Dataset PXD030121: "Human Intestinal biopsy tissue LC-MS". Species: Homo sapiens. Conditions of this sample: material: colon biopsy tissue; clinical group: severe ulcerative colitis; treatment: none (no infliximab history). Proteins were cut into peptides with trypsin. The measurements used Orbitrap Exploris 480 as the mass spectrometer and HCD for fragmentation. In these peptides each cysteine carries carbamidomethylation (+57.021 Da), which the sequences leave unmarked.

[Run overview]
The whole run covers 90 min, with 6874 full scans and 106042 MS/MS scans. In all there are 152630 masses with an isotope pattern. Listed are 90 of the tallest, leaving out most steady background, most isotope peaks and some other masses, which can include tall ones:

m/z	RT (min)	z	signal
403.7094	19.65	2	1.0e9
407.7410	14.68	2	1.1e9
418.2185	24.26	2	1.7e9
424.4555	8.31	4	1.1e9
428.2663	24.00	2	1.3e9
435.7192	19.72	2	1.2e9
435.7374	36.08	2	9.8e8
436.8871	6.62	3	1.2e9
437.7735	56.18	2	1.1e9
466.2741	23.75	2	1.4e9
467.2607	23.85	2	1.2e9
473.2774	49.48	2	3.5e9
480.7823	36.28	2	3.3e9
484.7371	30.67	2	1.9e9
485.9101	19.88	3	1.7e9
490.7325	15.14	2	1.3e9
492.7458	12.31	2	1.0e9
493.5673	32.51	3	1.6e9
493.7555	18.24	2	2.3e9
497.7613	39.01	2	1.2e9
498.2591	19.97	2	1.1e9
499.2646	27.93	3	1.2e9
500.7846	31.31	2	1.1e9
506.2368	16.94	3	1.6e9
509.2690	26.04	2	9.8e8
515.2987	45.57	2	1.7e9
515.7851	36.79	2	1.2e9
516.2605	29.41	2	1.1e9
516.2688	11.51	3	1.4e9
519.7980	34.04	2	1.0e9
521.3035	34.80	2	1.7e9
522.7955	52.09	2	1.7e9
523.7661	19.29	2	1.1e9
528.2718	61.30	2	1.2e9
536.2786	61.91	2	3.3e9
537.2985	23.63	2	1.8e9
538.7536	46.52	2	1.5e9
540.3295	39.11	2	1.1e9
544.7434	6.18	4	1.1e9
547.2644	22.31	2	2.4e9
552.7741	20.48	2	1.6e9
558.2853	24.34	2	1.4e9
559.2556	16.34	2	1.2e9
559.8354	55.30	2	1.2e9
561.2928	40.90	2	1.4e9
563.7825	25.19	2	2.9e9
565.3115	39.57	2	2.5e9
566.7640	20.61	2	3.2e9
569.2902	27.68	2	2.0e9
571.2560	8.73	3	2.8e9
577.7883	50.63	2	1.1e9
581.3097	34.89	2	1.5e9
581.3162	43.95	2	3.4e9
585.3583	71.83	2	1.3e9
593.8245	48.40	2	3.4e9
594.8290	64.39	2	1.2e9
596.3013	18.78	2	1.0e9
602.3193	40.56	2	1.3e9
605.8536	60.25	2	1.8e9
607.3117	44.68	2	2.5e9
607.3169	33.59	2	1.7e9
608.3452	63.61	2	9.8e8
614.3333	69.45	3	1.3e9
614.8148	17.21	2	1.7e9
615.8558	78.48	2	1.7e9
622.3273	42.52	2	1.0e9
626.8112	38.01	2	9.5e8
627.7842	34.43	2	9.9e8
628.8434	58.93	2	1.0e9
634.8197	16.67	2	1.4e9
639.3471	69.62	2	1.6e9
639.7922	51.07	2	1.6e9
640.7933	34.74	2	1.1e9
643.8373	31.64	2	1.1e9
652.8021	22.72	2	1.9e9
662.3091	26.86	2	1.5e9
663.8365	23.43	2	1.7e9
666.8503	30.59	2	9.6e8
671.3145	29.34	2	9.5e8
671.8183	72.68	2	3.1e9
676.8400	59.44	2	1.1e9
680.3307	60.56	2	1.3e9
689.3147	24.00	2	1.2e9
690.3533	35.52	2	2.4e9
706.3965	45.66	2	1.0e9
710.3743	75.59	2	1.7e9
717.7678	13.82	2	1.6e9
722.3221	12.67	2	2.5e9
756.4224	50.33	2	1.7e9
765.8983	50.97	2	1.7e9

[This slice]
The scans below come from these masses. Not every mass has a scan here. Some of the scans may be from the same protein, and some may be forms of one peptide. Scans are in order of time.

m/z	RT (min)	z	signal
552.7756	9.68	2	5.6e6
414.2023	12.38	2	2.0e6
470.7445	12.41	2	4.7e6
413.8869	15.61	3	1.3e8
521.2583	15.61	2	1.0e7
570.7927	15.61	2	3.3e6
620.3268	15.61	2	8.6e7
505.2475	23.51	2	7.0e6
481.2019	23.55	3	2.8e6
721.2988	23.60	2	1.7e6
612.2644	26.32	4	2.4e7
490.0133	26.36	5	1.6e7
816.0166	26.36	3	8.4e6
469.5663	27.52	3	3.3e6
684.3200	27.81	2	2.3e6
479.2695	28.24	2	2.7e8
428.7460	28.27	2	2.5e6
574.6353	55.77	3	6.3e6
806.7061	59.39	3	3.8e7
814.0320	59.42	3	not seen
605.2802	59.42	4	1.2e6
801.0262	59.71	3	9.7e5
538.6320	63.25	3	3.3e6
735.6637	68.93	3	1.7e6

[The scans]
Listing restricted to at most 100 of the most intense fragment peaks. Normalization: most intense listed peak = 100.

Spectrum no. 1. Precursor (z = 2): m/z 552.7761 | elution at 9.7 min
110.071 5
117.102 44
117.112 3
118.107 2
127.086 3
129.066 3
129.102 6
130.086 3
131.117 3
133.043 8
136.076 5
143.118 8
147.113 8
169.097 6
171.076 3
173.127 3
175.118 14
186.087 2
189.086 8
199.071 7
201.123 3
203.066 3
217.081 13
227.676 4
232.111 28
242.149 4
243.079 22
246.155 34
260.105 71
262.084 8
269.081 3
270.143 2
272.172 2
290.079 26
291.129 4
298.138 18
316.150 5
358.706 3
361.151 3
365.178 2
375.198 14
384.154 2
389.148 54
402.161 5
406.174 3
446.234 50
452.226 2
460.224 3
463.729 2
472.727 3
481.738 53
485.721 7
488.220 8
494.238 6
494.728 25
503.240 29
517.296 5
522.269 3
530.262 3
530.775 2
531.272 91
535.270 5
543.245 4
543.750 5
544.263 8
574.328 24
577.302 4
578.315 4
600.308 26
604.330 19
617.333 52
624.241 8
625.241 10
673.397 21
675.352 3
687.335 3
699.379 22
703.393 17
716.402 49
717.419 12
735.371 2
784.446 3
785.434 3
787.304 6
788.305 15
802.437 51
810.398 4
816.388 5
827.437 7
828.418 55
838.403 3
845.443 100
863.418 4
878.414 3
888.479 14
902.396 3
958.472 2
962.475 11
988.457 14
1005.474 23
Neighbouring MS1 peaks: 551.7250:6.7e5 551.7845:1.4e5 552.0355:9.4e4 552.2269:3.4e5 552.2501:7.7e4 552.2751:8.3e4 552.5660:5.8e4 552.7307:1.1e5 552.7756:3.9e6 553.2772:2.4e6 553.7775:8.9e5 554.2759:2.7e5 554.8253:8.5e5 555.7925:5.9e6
Peak annotations: y1 = 175.118, y2 = 246.155, y3 = 375.198, y4 = 446.234, y5 = 617.333, y6 = 716.402, y6++ = 358.706, y7 = 845.443, y8 = 1005.474, y8++ = 503.240, b2 = 260.105, b3 = 389.148, b4 = 488.220, y5-NH3 = 600.308, y6-NH3 = 699.379, y7-H2O = 827.437, y7-NH3 = 828.418, y8-NH3 = 988.457, y8-H2O++ = 494.238, y8-NH3++ = 494.728, a2 = 232.111, a3 = 361.151, a4 = 460.224, prec-NH3++ = 544.263, CE-CO internal = 262.084, CE internal = 290.079, immonium C(cam) = 133.043
Best match: VCEVK[Carbamyl]AEAR
Assignment confidence: probable, 90%
Protein: IgGFc-binding protein (FCGBP, Q9Y6R7)

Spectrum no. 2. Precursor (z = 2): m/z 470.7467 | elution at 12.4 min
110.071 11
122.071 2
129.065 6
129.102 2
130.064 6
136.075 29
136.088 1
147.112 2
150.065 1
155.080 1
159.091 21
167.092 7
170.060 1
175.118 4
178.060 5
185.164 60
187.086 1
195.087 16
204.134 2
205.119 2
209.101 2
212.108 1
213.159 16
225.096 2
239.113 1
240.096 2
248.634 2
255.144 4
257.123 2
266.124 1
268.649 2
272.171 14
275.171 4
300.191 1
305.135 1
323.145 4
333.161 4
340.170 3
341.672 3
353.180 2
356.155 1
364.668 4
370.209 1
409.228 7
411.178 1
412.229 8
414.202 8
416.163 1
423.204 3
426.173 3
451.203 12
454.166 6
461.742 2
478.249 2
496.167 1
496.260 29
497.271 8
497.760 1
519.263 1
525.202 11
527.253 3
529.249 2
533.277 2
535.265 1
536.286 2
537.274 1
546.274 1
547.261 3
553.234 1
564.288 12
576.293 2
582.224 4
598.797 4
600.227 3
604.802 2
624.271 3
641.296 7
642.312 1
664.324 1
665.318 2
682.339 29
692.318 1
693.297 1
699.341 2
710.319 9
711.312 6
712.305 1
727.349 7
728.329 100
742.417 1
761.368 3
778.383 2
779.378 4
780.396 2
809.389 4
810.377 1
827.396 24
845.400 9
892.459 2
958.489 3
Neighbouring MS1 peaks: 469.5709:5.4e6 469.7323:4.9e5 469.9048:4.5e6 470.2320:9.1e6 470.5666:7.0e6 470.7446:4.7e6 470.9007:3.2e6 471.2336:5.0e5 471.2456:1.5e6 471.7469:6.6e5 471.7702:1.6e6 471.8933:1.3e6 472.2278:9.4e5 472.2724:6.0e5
Peak annotations: y1 = 147.112, y2 = 204.134, y3 = 275.171, y4 = 412.229, y5 = 527.253, y6 = 641.296, y7 = 728.329, y7++ = 364.668, y8 = 827.396, y8++ = 414.202, b2 = 213.159, b3 = 300.191, y1-H2O = 129.102, y6-NH3 = 624.271, y7-H2O = 710.319, y7-NH3++ = 356.155, y8-H2O = 809.389, y8-NH3 = 810.377, a2 = 185.164, prec-H2O++ = 461.742, AG internal = 129.065, HA internal = 209.101, HAG internal = 266.124, SNDH internal = 454.166, immonium H = 110.071
Best match: IVSNDHAGK
Assignment confidence: secure, 99%
Protein: IgGFc-binding protein (FCGBP, Q9Y6R7)

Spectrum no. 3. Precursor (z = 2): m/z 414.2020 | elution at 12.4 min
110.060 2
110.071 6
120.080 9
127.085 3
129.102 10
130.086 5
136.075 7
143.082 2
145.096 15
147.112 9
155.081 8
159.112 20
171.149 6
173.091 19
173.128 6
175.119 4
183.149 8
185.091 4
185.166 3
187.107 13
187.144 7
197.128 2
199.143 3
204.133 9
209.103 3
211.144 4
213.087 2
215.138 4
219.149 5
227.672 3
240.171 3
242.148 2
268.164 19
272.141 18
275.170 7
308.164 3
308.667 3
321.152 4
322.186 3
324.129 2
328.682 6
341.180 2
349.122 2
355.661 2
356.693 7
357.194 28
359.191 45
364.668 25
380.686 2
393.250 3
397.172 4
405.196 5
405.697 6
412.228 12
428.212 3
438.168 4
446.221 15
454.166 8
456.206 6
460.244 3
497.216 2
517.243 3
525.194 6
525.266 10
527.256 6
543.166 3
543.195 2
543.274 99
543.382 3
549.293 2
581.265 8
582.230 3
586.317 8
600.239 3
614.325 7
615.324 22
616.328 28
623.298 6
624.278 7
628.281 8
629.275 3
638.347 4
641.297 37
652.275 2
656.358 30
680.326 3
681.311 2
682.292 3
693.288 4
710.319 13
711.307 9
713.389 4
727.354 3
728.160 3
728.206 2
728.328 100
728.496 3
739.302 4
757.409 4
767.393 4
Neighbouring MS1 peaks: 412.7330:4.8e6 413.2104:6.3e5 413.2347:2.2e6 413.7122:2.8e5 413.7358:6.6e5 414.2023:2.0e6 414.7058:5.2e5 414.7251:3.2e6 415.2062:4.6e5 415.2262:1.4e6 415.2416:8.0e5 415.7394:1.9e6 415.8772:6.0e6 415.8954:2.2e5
Compared with scan 2, this peptide measures about 113.09 Da lighter. Recurring here: scan 2's y1, y2, y3, y4, y5, y6, y7 and y7++. Moved by the same mass: scan 2's b3 to 187.107 (b2 here).
Peak annotations: y1 = 147.112, y2 = 204.133, y3 = 275.170, y4 = 412.228, y5 = 527.256, y6 = 641.297, y6++ = 321.152, y7 = 728.328, y7++ = 364.668, b2 = 187.107, y1-H2O = 129.102, y1-NH3 = 130.086, y7-H2O = 710.319, y7-NH3 = 711.307, y7-H2O++ = 355.661, a2 = 159.112, prec-H2O++ = 405.196, DHA internal = 324.129, NDHA internal = 438.168, SNDH internal = 454.166, immonium H = 110.071, prec-H2O++ iso1 = 405.697
Best match: VSNDHAGK
Assignment confidence: secure, 99%
Protein: IgGFc-binding protein (FCGBP, Q9Y6R7)

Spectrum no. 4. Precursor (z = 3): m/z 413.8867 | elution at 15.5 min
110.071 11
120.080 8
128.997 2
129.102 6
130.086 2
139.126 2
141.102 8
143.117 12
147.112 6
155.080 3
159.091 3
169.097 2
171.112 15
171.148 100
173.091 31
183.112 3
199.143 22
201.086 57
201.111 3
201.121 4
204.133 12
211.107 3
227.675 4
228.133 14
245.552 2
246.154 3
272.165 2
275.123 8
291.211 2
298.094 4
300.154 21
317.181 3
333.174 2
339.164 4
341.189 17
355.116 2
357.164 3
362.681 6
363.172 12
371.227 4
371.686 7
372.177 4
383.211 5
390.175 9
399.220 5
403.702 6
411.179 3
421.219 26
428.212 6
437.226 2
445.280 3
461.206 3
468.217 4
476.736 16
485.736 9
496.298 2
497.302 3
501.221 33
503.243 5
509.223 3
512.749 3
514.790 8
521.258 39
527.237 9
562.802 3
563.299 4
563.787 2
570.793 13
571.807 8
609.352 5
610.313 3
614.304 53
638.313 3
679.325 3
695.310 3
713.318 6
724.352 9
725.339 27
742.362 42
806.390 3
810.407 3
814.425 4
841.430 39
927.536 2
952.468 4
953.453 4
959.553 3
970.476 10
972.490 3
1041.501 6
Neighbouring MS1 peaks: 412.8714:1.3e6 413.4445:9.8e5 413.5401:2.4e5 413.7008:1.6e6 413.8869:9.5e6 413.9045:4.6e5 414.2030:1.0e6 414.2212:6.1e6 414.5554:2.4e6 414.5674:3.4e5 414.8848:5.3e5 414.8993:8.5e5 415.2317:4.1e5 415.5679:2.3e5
Peak annotations: y1 = 147.112, y2 = 204.133, y3 = 341.189, y4 = 501.221, y5 = 614.304, y6 = 742.362, y6++ = 371.686, y7 = 841.430, y7++ = 421.219, y8 = 970.476, y8++ = 485.736, y9 = 1041.501, y9++ = 521.258, y10++ = 570.793, b2 = 199.143, b4 = 399.220, y1-H2O = 129.102, y1-NH3 = 130.086, y6-NH3 = 725.339, y6-NH3++ = 363.172, y8-H2O = 952.468, y8-NH3 = 953.453, y8-H2O++ = 476.736, y9-NH3++ = 512.749, a2 = 171.148, a4 = 371.227, VA-CO internal = 143.117, VA internal = 171.112, AE-CO internal = 173.091, AE internal = 201.086, VQ internal = 228.133, CH internal = 298.094, VAE internal = 300.154, CHG internal = 355.116, ICH internal = 411.179, AEVQ internal = 428.212, immonium H = 110.071
Best match: VVAEVQICHGK
Assignment confidence: secure, 99%
Protein: IgGFc-binding protein (FCGBP, Q9Y6R7)

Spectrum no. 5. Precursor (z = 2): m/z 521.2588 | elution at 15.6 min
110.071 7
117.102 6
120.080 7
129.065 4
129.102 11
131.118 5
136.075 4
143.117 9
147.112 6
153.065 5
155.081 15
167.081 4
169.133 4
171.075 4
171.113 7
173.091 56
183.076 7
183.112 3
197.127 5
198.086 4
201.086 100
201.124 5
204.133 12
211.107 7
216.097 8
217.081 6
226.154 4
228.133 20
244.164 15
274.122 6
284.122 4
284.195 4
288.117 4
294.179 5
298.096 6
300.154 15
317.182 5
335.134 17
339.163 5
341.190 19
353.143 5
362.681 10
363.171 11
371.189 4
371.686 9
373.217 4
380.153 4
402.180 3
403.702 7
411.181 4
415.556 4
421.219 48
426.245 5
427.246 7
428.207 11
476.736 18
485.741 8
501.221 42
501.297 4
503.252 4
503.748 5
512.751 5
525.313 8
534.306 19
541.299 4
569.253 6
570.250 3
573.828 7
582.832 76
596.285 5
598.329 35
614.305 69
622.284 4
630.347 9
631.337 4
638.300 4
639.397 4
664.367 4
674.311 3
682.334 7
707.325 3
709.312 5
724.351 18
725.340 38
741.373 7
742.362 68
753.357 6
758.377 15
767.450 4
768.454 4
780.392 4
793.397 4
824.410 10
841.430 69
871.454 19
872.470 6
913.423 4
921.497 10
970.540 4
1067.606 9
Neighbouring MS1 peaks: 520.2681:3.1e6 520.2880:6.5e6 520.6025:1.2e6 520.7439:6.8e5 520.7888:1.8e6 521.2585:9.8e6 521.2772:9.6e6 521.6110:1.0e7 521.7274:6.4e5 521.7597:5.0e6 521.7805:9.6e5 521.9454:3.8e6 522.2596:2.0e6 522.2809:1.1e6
Against scan 4, the neutral mass is about 198.14 Da lighter. The two peak together, so the shorter may have broken off the longer in the ion source. Recurring here: scan 4's y3, y4, y5, y6, y6++, y7, y7++ and y8++. Shifted by that mass: scan 4's b4 to 201.086 (b2 here).
Peak annotations: y1 = 147.112, y2 = 204.133, y3 = 341.190, y4 = 501.221, y5 = 614.305, y6 = 742.362, y6++ = 371.686, y7 = 841.430, y7++ = 421.219, y8++ = 485.741, b2 = 201.086, b3 = 300.154, b4 = 428.207, b5 = 541.299, y1-H2O = 129.102, y6-NH3 = 725.340, y6-NH3++ = 363.171, y7-NH3 = 824.410, y8-H2O++ = 476.736, b2-H2O = 183.076, b4-NH3 = 411.181, a2 = 173.091, VQ internal = 228.133, IC internal = 274.122, CH internal = 298.096, QIC internal = 402.180, immonium H = 110.071
Best match: AEVQICHGK
Assignment confidence: secure, 99%
Protein: IgGFc-binding protein (FCGBP, Q9Y6R7)

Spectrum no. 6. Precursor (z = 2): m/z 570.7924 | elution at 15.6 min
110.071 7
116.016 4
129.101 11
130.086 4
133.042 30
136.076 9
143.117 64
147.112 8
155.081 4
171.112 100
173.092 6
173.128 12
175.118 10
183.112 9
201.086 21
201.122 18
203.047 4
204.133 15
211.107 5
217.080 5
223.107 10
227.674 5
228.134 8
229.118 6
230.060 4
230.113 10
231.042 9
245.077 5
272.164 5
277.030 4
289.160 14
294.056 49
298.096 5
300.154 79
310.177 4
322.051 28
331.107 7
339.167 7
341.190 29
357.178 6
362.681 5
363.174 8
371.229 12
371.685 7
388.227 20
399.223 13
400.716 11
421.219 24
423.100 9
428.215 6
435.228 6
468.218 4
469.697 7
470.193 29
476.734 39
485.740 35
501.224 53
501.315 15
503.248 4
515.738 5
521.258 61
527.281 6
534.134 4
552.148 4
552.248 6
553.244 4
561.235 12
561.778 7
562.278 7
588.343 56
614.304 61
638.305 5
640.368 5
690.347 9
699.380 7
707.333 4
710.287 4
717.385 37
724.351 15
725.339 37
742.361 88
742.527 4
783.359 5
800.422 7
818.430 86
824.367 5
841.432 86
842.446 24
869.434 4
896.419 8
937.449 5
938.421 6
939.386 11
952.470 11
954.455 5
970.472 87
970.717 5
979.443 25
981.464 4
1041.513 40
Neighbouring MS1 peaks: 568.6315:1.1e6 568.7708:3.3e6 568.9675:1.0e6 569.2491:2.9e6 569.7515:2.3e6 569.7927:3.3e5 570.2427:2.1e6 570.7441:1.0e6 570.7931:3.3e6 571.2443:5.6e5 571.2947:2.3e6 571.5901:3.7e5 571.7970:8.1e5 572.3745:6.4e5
Against scan 5, this peptide measures about 99.07 Da heavier. The two peak together, so the shorter may have broken off the longer in the ion source. The peaks in common include scan 5's y3, y4, y5, y6, y6++, y7, y7++ and y8++. Shifted by that mass: scan 5's b2 to 300.154 (b3 here), b3 to 399.223 (b4 here), b4 to 527.281 (b5 here), b5 to 640.368 (b6 here).
Peak annotations: y1 = 147.112, y2 = 204.133, y3 = 341.190, y4 = 501.224, y5 = 614.304, y6 = 742.361, y6++ = 371.685, y7 = 841.432, y7++ = 421.219, y8 = 970.472, y8++ = 485.740, y9 = 1041.513, y9++ = 521.258, b2 = 171.112, b3 = 300.154, b4 = 399.223, b5 = 527.281, b6 = 640.368, b8 = 937.449, y1-H2O = 129.101, y1-NH3 = 130.086, y6-NH3 = 725.339, y6-NH3++ = 363.174, y8-H2O = 952.470, y8-H2O++ = 476.734, b7-NH3 = 783.359, a2 = 143.117, a4 = 371.229, prec-NH3++ = 562.278, AE-CO internal = 173.092, AE internal = 201.086, EV-CO internal = 201.122, EV-H2O internal = 211.107, VQ internal = 228.134, EV internal = 229.118, CH internal = 298.096, AEVQ internal = 428.215, immonium H = 110.071, immonium C(cam) = 133.042
Best match: VAEVQICHGK
Assignment confidence: secure, 99%
Protein: IgGFc-binding protein (FCGBP, Q9Y6R7)

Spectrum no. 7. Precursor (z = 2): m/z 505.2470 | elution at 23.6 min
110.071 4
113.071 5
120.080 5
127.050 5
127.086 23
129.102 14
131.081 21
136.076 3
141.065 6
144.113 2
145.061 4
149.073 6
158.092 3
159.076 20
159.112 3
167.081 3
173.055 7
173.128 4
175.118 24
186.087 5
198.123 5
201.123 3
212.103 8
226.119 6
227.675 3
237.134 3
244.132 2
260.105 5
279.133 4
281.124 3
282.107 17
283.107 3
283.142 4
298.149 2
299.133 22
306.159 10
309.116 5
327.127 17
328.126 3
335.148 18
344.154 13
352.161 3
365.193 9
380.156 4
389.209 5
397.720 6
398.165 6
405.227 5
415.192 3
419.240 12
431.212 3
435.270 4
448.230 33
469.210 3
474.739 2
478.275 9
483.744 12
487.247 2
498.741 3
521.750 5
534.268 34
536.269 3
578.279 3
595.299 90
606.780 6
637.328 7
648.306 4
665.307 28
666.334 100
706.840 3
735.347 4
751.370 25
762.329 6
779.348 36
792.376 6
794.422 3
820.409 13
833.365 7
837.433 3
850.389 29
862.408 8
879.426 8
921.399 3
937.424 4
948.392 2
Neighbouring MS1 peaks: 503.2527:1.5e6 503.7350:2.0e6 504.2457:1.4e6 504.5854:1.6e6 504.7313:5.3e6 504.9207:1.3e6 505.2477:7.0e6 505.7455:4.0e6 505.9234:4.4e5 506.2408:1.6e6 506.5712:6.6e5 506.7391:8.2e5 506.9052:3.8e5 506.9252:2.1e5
Peak annotations: y1 = 175.118, y2 = 335.148, y3 = 448.230, y4 = 595.299, y4++ = 298.149, y5 = 666.334, y6 = 837.433, b2 = 173.055, b3 = 344.154, b4 = 415.192, y1-NH3 = 158.092, y6-NH3 = 820.409, b3-NH3 = 327.127, b4-NH3 = 398.165, a2 = 145.061, immonium F = 120.080
Best match: GDK[Carbamyl]AFLCR
Assignment confidence: probable, 85%
Not ruled out: something unlisted - outside chance, 15%
Protein: IgGFc-binding protein (FCGBP, Q9Y6R7)

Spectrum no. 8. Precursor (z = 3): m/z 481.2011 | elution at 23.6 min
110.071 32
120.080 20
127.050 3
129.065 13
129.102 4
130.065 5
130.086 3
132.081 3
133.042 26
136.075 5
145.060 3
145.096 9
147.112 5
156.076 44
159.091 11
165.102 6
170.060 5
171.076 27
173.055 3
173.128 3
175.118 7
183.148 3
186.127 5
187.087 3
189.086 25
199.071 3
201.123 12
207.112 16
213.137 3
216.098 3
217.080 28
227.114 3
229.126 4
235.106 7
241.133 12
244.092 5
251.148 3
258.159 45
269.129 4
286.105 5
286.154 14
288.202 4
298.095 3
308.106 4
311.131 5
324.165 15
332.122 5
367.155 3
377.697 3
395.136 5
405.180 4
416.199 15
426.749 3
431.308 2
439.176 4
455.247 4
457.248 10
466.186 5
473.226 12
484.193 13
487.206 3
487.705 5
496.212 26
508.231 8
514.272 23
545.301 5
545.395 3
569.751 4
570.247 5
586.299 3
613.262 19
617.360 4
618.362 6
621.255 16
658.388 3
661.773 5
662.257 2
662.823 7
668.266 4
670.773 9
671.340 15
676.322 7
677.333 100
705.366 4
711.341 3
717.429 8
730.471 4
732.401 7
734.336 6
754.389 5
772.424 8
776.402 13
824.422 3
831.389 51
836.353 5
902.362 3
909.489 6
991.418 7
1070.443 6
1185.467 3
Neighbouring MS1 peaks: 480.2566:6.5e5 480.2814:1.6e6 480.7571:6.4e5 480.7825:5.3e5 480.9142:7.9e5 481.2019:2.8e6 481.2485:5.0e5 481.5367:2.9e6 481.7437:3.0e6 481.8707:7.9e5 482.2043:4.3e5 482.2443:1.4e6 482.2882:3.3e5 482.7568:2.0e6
Peak annotations: y1 = 156.076, y2 = 227.114, y3 = 324.165, y4 = 484.193, y5 = 621.255, y5++ = 311.131, y6 = 734.336, y7 = 831.389, y7++ = 416.199, y8 = 991.418, y8++ = 496.212, y9++ = 569.751, y10++ = 613.262, y11++ = 670.773, b2 = 217.080, y4-H2O = 466.186, y11-H2O++ = 661.773, b2-H2O = 199.071, b3-H2O = 286.105, a2 = 189.086, SFC internal = 395.136, CPLH internal = 508.231, PLHCPA internal = 676.322, immonium H = 110.071, immonium F = 120.080, immonium C(cam) = 133.042, y9++ iso1 = 570.247
Best match: TDSFCPLHCPAH
Assignment confidence: secure, 99%
Protein: IgGFc-binding protein (FCGBP, Q9Y6R7)

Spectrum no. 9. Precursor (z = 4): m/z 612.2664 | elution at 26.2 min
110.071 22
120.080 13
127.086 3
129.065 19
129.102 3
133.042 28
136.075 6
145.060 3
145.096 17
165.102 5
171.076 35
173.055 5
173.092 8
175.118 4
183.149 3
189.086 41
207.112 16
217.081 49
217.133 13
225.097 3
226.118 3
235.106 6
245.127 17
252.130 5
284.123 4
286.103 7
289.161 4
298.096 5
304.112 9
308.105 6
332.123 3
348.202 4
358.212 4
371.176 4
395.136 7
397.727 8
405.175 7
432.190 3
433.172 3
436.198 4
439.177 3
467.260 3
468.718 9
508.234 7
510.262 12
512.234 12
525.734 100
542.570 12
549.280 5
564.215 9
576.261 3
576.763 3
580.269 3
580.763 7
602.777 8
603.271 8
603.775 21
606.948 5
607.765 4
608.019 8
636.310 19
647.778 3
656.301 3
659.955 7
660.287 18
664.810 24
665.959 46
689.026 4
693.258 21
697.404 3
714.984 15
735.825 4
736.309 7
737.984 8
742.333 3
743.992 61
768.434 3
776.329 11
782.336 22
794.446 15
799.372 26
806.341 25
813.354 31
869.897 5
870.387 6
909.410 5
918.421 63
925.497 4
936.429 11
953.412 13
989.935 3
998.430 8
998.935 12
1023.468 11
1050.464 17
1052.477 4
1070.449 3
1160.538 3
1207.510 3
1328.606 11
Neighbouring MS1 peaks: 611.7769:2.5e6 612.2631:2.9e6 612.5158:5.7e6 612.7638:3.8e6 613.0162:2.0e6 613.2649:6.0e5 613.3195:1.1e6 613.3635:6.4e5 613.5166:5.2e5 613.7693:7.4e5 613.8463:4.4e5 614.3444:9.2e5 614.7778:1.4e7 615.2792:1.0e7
Relative to scan 8, the neutral mass is about 1004.46 Da heavier. Shared peaks include scan 8's b2. Moved by the same mass, divided by the ion's charge: scan 8's y1 to 1160.538 (y9 here), y3 to 1328.606 (y11 here), y5++ to 813.354 (y13++ here), y7++ to 918.421 (y15++ here), y8++ to 998.430 (y16++ here).
Peak annotations: y1 = 175.118, y3 = 436.198, y4 = 549.280, y5 = 636.310, y6 = 799.372, y7 = 936.429, y7++ = 468.718, y8 = 1023.468, y8++ = 512.234, y9 = 1160.538, y9++ = 580.763, y11 = 1328.606, y11++ = 664.810, y13++ = 813.354, y13+++ = 542.570, y14++ = 869.897, y14+++ = 580.269, y15++ = 918.421, y16++ = 998.430, y16+++ = 665.959, y17+++ = 714.984, y18+++ = 743.992, y19+++ = 782.336, b2 = 217.081, b3 = 304.112, y11-NH3++ = 656.301, y12-H2O++ = 735.825, y12-NH3++ = 736.309, y15-H2O++ = 909.410, y16-NH3++ = 989.935, b3-H2O = 286.103, b4-H2O = 433.172, a2 = 189.086, prec-H2O++++ = 607.765, SF-CO internal = 207.112, HS internal = 225.097, SF internal = 235.106, HC internal = 298.096, FC internal = 308.105, PLH internal = 348.202, CPL internal = 371.176, SFC internal = 395.136, CPLH internal = 508.234, immonium H = 110.071, immonium F = 120.080, immonium C(cam) = 133.042, immonium Y = 136.075, prec-H2O++++ iso1 = 608.019, y16++ iso1 = 998.935
Best match: TDSFCPLHCPAHSHYSICTR
Assignment confidence: secure, 99%
Protein: IgGFc-binding protein (FCGBP, Q9Y6R7)

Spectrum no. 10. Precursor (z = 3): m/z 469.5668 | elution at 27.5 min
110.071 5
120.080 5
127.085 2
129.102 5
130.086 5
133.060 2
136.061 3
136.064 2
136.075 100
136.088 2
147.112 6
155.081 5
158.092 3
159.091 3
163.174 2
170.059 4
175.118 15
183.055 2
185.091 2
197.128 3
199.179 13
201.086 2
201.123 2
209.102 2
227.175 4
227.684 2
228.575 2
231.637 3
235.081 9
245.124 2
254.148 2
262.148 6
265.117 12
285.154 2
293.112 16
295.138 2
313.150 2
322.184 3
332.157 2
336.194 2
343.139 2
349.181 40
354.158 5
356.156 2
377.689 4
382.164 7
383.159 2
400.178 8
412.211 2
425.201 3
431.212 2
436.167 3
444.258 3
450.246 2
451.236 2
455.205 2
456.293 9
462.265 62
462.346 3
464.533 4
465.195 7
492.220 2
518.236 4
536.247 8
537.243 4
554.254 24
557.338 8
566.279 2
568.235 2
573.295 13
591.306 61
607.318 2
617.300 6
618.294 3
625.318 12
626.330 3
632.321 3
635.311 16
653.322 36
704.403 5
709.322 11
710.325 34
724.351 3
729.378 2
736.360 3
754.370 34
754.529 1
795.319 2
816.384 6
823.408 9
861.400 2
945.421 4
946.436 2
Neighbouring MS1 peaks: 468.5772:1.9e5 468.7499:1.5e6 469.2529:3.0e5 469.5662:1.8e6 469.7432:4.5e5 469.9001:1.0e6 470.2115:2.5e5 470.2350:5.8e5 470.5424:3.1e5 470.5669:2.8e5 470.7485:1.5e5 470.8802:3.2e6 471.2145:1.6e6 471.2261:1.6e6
Peak annotations: y1 = 175.118, y2 = 262.148, y3 = 349.181, y4 = 462.265, y4++ = 231.637, y5 = 591.306, y6 = 754.370, y6++ = 377.689, b4 = 313.150, b5 = 400.178, b7 = 554.254, b8 = 653.322, b9 = 816.384, b10 = 945.421, y1-NH3 = 158.092, y2-NH3 = 245.124, y3-NH3 = 332.157, y4-H2O = 444.258, y5-H2O = 573.295, y6-H2O = 736.360, b4-H2O = 295.138, b7-H2O = 536.247, b8-H2O = 635.311, a4 = 285.154, AT[Dehydrated]-CO internal = 127.085, AT[Dehydrated] internal = 155.081, T[Dehydrated]T internal = 185.091, LS internal = 201.123, PGV internal = 254.148, YE-CO internal = 265.117, YE internal = 293.112, immonium Y = 136.075
Best match: GAT[Dehydrated]TSPGVYELSSR
Assignment confidence: uncertain, 40%
Not ruled out: GATT[Dehydrated]SPGVYELSSR - uncertain, 40%; something unlisted - outside chance, 20%
Protein: IgGFc-binding protein (FCGBP, Q9Y6R7)

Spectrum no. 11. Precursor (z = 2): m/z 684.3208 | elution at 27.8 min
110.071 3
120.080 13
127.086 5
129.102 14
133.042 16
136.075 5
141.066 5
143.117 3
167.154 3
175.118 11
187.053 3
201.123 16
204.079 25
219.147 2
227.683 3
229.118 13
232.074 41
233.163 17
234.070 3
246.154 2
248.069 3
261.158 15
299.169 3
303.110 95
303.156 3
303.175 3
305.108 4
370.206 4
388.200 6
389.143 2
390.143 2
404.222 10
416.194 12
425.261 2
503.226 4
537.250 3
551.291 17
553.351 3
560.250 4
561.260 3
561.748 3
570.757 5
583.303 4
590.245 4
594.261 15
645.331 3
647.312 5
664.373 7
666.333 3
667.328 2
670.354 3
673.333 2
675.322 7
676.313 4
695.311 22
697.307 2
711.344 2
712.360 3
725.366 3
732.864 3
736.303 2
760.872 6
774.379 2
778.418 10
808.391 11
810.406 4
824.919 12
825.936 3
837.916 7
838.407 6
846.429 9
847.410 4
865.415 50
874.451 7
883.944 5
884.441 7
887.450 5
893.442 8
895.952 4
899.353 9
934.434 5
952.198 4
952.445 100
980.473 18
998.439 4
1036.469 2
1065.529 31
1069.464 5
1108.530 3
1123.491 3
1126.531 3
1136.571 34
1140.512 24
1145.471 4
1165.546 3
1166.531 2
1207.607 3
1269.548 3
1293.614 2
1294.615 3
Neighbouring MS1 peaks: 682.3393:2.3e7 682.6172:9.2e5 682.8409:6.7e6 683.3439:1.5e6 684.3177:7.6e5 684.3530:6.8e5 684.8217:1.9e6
Peak annotations: y1 = 175.118, y5 = 594.261, y6 = 695.311, y7 = 808.391, y8 = 865.415, y9 = 952.445, y10 = 1065.529, y11 = 1136.571, y12 = 1207.607, b2 = 232.074, b3 = 303.110, b4 = 416.194, b5 = 503.226, b6 = 560.250, b7 = 673.333, b8 = 774.379, y8-H2O = 847.410, y9-H2O = 934.434, a1 = 133.042, a2 = 204.079, a4 = 388.200, a7 = 645.331, prec-H2O++ = 675.322, LS internal = 201.123
Best match: CAALSGLTGCTTR
Assignment confidence: secure, 99%
Protein: IgGFc-binding protein (FCGBP, Q9Y6R7)

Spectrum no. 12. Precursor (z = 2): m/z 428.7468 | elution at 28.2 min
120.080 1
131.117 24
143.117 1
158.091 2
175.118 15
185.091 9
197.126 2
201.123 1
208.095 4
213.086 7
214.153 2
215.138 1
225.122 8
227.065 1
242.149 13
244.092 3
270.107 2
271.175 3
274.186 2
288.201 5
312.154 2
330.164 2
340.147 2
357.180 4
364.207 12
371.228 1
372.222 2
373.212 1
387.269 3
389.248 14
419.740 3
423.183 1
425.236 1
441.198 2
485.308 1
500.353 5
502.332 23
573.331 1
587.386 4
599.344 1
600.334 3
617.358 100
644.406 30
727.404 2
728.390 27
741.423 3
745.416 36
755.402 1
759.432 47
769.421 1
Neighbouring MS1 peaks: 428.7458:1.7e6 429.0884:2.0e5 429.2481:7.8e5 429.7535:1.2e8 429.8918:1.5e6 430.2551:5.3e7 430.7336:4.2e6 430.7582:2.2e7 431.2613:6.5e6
Peak annotations: y1 = 175.118, y2 = 274.186, y3 = 387.269, y4 = 500.353, y5 = 587.386, y6 = 644.406, y7 = 759.432, b2 = 213.086, b3 = 270.107, y1-NH3 = 158.091, y7-H2O = 741.423, a2 = 185.091, prec-H2O++ = 419.740, GSLL internal = 371.228
Best match: PDGSLLVR
Assignment confidence: secure, 99%
Protein: IgGFc-binding protein (FCGBP, Q9Y6R7)

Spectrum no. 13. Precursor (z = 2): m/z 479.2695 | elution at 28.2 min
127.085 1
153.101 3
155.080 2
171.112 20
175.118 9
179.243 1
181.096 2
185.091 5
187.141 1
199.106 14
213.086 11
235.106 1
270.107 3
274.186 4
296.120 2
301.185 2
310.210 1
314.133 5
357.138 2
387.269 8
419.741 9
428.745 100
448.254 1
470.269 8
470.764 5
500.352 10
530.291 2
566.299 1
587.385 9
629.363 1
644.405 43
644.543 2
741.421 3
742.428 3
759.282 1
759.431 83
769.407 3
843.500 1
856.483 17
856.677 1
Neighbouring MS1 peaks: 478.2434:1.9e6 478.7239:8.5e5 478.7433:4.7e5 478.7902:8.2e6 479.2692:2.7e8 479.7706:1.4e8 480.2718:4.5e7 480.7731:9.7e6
Relative to scan 12, this peptide measures about 101.05 Da heavier. Shared peaks include scan 12's y1, y2, y3, y4, y5, y6 and y7. Shifted by that mass: scan 12's b2 to 314.133 (b3 here).
Peak annotations: y1 = 175.118, y2 = 274.186, y3 = 387.269, y4 = 500.352, y5 = 587.385, y6 = 644.405, y7 = 759.431, y8 = 856.483, y8++ = 428.745, b2 = 199.106, b3 = 314.133, y7-H2O = 741.421, y8-H2O++ = 419.741, b2-H2O = 181.096, b3-H2O = 296.120, a2 = 171.112, PD-CO internal = 185.091, PD internal = 213.086, PDG internal = 270.107, PDGS internal = 357.138
Best match: TPDGSLLVR
Assignment confidence: secure, 99%
Protein: IgGFc-binding protein (FCGBP, Q9Y6R7)

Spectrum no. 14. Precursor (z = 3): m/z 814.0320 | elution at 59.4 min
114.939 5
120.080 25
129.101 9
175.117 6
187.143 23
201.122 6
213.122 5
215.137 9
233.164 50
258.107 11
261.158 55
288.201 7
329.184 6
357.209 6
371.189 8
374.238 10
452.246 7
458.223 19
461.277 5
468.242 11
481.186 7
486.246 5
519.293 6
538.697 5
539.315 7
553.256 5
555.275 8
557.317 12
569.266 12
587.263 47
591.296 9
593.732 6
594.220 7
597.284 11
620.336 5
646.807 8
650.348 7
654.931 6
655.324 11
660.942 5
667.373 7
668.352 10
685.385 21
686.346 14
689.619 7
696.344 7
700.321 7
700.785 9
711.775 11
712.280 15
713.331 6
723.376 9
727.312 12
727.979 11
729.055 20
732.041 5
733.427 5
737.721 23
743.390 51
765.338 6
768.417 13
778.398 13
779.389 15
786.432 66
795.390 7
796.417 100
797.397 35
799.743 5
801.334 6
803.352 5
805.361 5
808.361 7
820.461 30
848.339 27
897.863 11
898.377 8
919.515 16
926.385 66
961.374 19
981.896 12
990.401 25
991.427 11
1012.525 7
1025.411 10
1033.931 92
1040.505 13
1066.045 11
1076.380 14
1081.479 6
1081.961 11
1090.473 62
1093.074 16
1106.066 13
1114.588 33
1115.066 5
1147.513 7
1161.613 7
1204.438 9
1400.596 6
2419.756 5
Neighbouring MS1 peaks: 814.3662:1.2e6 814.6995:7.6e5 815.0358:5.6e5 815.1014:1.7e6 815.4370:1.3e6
Peak annotations: none made
Best match: unassigned

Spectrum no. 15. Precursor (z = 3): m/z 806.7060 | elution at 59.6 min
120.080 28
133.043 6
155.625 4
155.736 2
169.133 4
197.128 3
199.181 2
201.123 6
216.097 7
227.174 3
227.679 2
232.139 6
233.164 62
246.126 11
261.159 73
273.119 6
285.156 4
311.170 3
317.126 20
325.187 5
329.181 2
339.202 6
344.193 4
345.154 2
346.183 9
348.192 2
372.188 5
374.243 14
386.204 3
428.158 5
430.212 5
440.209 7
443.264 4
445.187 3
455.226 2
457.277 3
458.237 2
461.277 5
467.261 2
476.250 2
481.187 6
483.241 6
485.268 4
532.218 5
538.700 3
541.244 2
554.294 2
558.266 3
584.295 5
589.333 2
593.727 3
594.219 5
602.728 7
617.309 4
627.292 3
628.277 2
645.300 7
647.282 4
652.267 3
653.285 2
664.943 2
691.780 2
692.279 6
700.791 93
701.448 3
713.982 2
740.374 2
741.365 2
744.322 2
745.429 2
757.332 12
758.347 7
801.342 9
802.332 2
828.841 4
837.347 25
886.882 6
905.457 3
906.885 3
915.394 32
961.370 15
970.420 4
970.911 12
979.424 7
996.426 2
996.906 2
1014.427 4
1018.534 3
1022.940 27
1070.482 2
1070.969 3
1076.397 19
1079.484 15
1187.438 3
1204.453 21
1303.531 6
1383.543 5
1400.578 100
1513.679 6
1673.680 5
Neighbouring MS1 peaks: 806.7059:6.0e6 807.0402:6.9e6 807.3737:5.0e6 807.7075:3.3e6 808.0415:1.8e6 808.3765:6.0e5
Peak annotations: y2 = 232.139, y3 = 346.183, y4 = 483.241, y5 = 584.295, y6 = 744.322, y7 = 801.342, y8 = 961.370, y8++ = 481.187, y9 = 1076.397, y9++ = 538.700, y10 = 1204.453, y10++ = 602.728, y11 = 1303.531, y11++ = 652.267, y12 = 1400.578, y12++ = 700.791, y13 = 1513.679, y13++ = 757.332, y14 = 1673.680, y14++ = 837.347, y15++ = 886.882, y16++ = 915.394, y17++ = 979.424, y18++ = 1022.940, y19++ = 1079.484, b2 = 261.159, b3 = 374.243, b4 = 461.277, b5 = 589.333, b7 = 745.429, b8 = 905.457, b9 = 1018.534, y10-NH3 = 1187.438, y10-H2O++ = 593.727, y10-NH3++ = 594.219, y12-NH3 = 1383.543, y12-H2O++ = 691.780, y12-NH3++ = 692.279, y14-NH3++ = 828.841, y16-NH3++ = 906.885, y17-H2O++ = 970.420, y17-NH3++ = 970.911, y18-NH3++ = 1014.427, y19-H2O++ = 1070.482, y19-NH3++ = 1070.969, b4-H2O = 443.264, a2 = 233.164, PV-CO internal = 169.133, PV internal = 197.128, LL-CO internal = 199.181, LS internal = 201.123, SQ internal = 216.097, LL internal = 227.174, SQG internal = 273.119, QGV internal = 285.156, LSQ-H2O internal = 311.170, GVC internal = 317.126, PVQ internal = 325.187, LSQ internal = 329.181, SQGV internal = 372.188, LSQG internal = 386.204, GVCI internal = 430.212, QGVC internal = 445.187, immonium F = 120.080, immonium C(cam) = 133.043
Best match: FLLSQGVCIPVQDCGCTHNGR
Assignment confidence: secure, 99%
Protein: IgGFc-binding protein (FCGBP, Q9Y6R7)

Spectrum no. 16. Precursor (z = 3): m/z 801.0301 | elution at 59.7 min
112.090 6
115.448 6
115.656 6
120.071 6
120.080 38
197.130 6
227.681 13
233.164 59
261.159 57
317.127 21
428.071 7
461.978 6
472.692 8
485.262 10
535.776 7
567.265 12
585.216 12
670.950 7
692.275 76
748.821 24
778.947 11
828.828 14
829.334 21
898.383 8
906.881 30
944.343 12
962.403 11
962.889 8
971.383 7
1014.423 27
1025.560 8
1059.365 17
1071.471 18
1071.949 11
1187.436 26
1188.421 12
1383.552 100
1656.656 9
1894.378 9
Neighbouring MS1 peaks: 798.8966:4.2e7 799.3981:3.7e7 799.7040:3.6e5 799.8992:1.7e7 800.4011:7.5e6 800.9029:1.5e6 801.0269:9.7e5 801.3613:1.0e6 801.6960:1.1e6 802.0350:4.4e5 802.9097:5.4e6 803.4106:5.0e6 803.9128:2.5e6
Compared with scan 15, the neutral mass is about 17.03 Da lighter. Recurring here: scan 15's b2. Moved by the same mass: scan 15's y5 to 567.265, y8 to 944.343, y9 to 1059.365, y10 to 1187.436, y12 to 1383.552.
Peak annotations: y5 = 567.265, y8 = 944.343, y9 = 1059.365, y10 = 1187.436, y12 = 1383.552, y12++ = 692.275, y13++ = 748.821, y14 = 1656.656, y14++ = 828.828, y16++ = 906.881, y18++ = 1014.423, b2 = 261.159, y10-H2O++ = 585.216, y16-NH3++ = 898.383, y17-NH3++ = 962.403, a2 = 233.164, GVC internal = 317.127, immonium F = 120.080, y14++ iso1 = 829.334
Best match: FLLSQGVCIPVQDCGCTHN[Ammonia-loss]GR
Assignment confidence: favoured, 70%
Not ruled out: something unlisted - outside chance, 30%
Protein: IgGFc-binding protein (FCGBP, Q9Y6R7), if the peptide is right

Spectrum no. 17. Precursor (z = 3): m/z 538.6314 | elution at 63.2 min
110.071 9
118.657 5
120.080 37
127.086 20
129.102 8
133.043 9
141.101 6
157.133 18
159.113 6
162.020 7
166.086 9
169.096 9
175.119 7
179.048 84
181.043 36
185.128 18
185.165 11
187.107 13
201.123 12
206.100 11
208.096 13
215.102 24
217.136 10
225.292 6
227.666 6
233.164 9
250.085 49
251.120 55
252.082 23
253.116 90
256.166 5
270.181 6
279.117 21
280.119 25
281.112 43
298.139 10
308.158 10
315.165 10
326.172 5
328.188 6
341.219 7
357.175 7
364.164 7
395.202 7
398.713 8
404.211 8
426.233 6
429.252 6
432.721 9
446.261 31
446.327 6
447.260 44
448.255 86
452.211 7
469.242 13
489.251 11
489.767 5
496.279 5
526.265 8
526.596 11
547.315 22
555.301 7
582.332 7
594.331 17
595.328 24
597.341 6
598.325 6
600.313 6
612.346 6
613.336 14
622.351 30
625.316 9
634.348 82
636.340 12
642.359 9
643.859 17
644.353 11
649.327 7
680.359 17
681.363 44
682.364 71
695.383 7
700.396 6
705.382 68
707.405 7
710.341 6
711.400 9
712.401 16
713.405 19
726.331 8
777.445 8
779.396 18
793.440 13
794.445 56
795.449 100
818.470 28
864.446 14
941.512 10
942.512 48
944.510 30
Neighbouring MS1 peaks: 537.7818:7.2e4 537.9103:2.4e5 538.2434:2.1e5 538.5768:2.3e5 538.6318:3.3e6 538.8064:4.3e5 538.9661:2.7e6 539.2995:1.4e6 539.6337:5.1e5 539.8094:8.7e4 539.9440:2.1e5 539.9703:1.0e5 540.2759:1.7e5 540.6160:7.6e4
Peak annotations: y1 = 175.119, y4 = 448.255, y5 = 547.315, y6 = 634.348, y7 = 705.382, y8 = 818.470, y11++ = 595.328, y12++ = 643.859, y13++ = 700.396, b2 = 215.102, b3 = 328.188, b5 = 496.279, b6 = 625.316, b7++ = 398.713, b7-NH3 = 779.396, a2 = 187.107, PAE internal = 298.139, DLP internal = 326.172, PAEK[Carbamyl] internal = 469.242
Best match: VDLPAEK[Carbamyl]LASVSVSR
Assignment confidence: probable, 90%
Protein: IgGFc-binding protein (FCGBP, Q9Y6R7)

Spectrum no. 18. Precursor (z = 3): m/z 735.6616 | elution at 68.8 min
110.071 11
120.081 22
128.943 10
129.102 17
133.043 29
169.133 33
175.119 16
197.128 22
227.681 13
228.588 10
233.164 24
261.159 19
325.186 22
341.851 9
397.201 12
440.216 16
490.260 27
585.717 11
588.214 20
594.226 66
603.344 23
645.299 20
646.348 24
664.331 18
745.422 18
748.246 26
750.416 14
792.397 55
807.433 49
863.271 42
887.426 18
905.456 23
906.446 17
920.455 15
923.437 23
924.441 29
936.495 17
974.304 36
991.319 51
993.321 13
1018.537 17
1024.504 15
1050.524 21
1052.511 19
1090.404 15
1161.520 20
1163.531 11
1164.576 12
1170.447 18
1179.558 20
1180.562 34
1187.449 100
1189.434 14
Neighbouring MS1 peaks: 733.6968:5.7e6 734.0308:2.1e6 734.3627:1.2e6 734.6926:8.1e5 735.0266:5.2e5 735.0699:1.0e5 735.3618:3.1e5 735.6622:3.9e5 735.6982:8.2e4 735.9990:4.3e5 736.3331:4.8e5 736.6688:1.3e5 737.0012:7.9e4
Against scan 15, the neutral mass is about 213.13 Da lighter. Recurring here: that scan's b2, b7, b8 and b9. Moved by the same mass: scan 15's y7 to 588.214 (y5 here), y8 to 748.246 (y6 here), y9 to 863.271 (y7 here), y10 to 991.319 (y8 here), y11 to 1090.404 (y9 here).
Peak annotations: y5 = 588.214, y6 = 748.246, y7 = 863.271, y8 = 991.319, y9 = 1090.404, y10 = 1187.449, y10++ = 594.226, b2 = 261.159, b6 = 646.348, b7 = 745.422, b8 = 905.456, b9 = 1018.537, y8-NH3 = 974.304, y10-NH3 = 1170.447, y10-NH3++ = 585.717, b8-H2O = 887.426, a2 = 233.164, PV-CO internal = 169.133, PV internal = 197.128, PVQ internal = 325.186, immonium H = 110.071, immonium F = 120.081, immonium C(cam) = 133.043
Best match: FLLSQGVCIPVQDCGCTHN
Assignment confidence: secure, 99%
Protein: IgGFc-binding protein (FCGBP, Q9Y6R7)

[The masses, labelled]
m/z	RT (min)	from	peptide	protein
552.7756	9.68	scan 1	VCEVK[Carbamyl]AEAR	FCGBP
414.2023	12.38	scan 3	VSNDHAGK	FCGBP
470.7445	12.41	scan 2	IVSNDHAGK	FCGBP
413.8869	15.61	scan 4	VVAEVQICHGK	FCGBP
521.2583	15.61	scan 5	AEVQICHGK	FCGBP
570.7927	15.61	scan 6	VAEVQICHGK	FCGBP
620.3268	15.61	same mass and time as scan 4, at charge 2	VVAEVQICHGK	FCGBP
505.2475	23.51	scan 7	GDK[Carbamyl]AFLCR	FCGBP
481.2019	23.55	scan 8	TDSFCPLHCPAH	FCGBP
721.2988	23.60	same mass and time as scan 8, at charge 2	TDSFCPLHCPAH	FCGBP
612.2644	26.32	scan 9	TDSFCPLHCPAHSHYSICTR	FCGBP
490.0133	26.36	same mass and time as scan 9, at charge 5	TDSFCPLHCPAHSHYSICTR	FCGBP
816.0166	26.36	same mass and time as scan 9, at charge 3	TDSFCPLHCPAHSHYSICTR	FCGBP
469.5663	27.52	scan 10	GAT[Dehydrated]TSPGVYELSSR (site uncertain)	FCGBP
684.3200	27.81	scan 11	CAALSGLTGCTTR	FCGBP
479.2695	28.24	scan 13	TPDGSLLVR	FCGBP
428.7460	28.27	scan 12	PDGSLLVR	FCGBP
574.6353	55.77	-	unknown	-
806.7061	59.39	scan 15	FLLSQGVCIPVQDCGCTHNGR	FCGBP
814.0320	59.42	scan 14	unknown	-
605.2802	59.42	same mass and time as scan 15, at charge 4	FLLSQGVCIPVQDCGCTHNGR	FCGBP
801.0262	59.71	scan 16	FLLSQGVCIPVQDCGCTHN[Ammonia-loss]GR (uncertain)	FCGBP, if the peptide is right
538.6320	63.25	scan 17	VDLPAEK[Carbamyl]LASVSVSR	FCGBP
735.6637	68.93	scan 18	FLLSQGVCIPVQDCGCTHN	FCGBP

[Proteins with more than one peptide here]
- Scans 1, 2, 3, 4, 5, 6, 7, 8, 9, 10, 11, 12, 13, 15, 17 and 18: 16 peptides of IgGFc-binding protein (FCGBP, Q9Y6R7). These scans cover residues 5085-5092, 5113-5132, 5138-5150, 5161-5181, 5218-5226, 5251-5264, 5277-5287, 5318-5341 and 5359-5367 of its 5405 residues. Scan 16 may belong here too.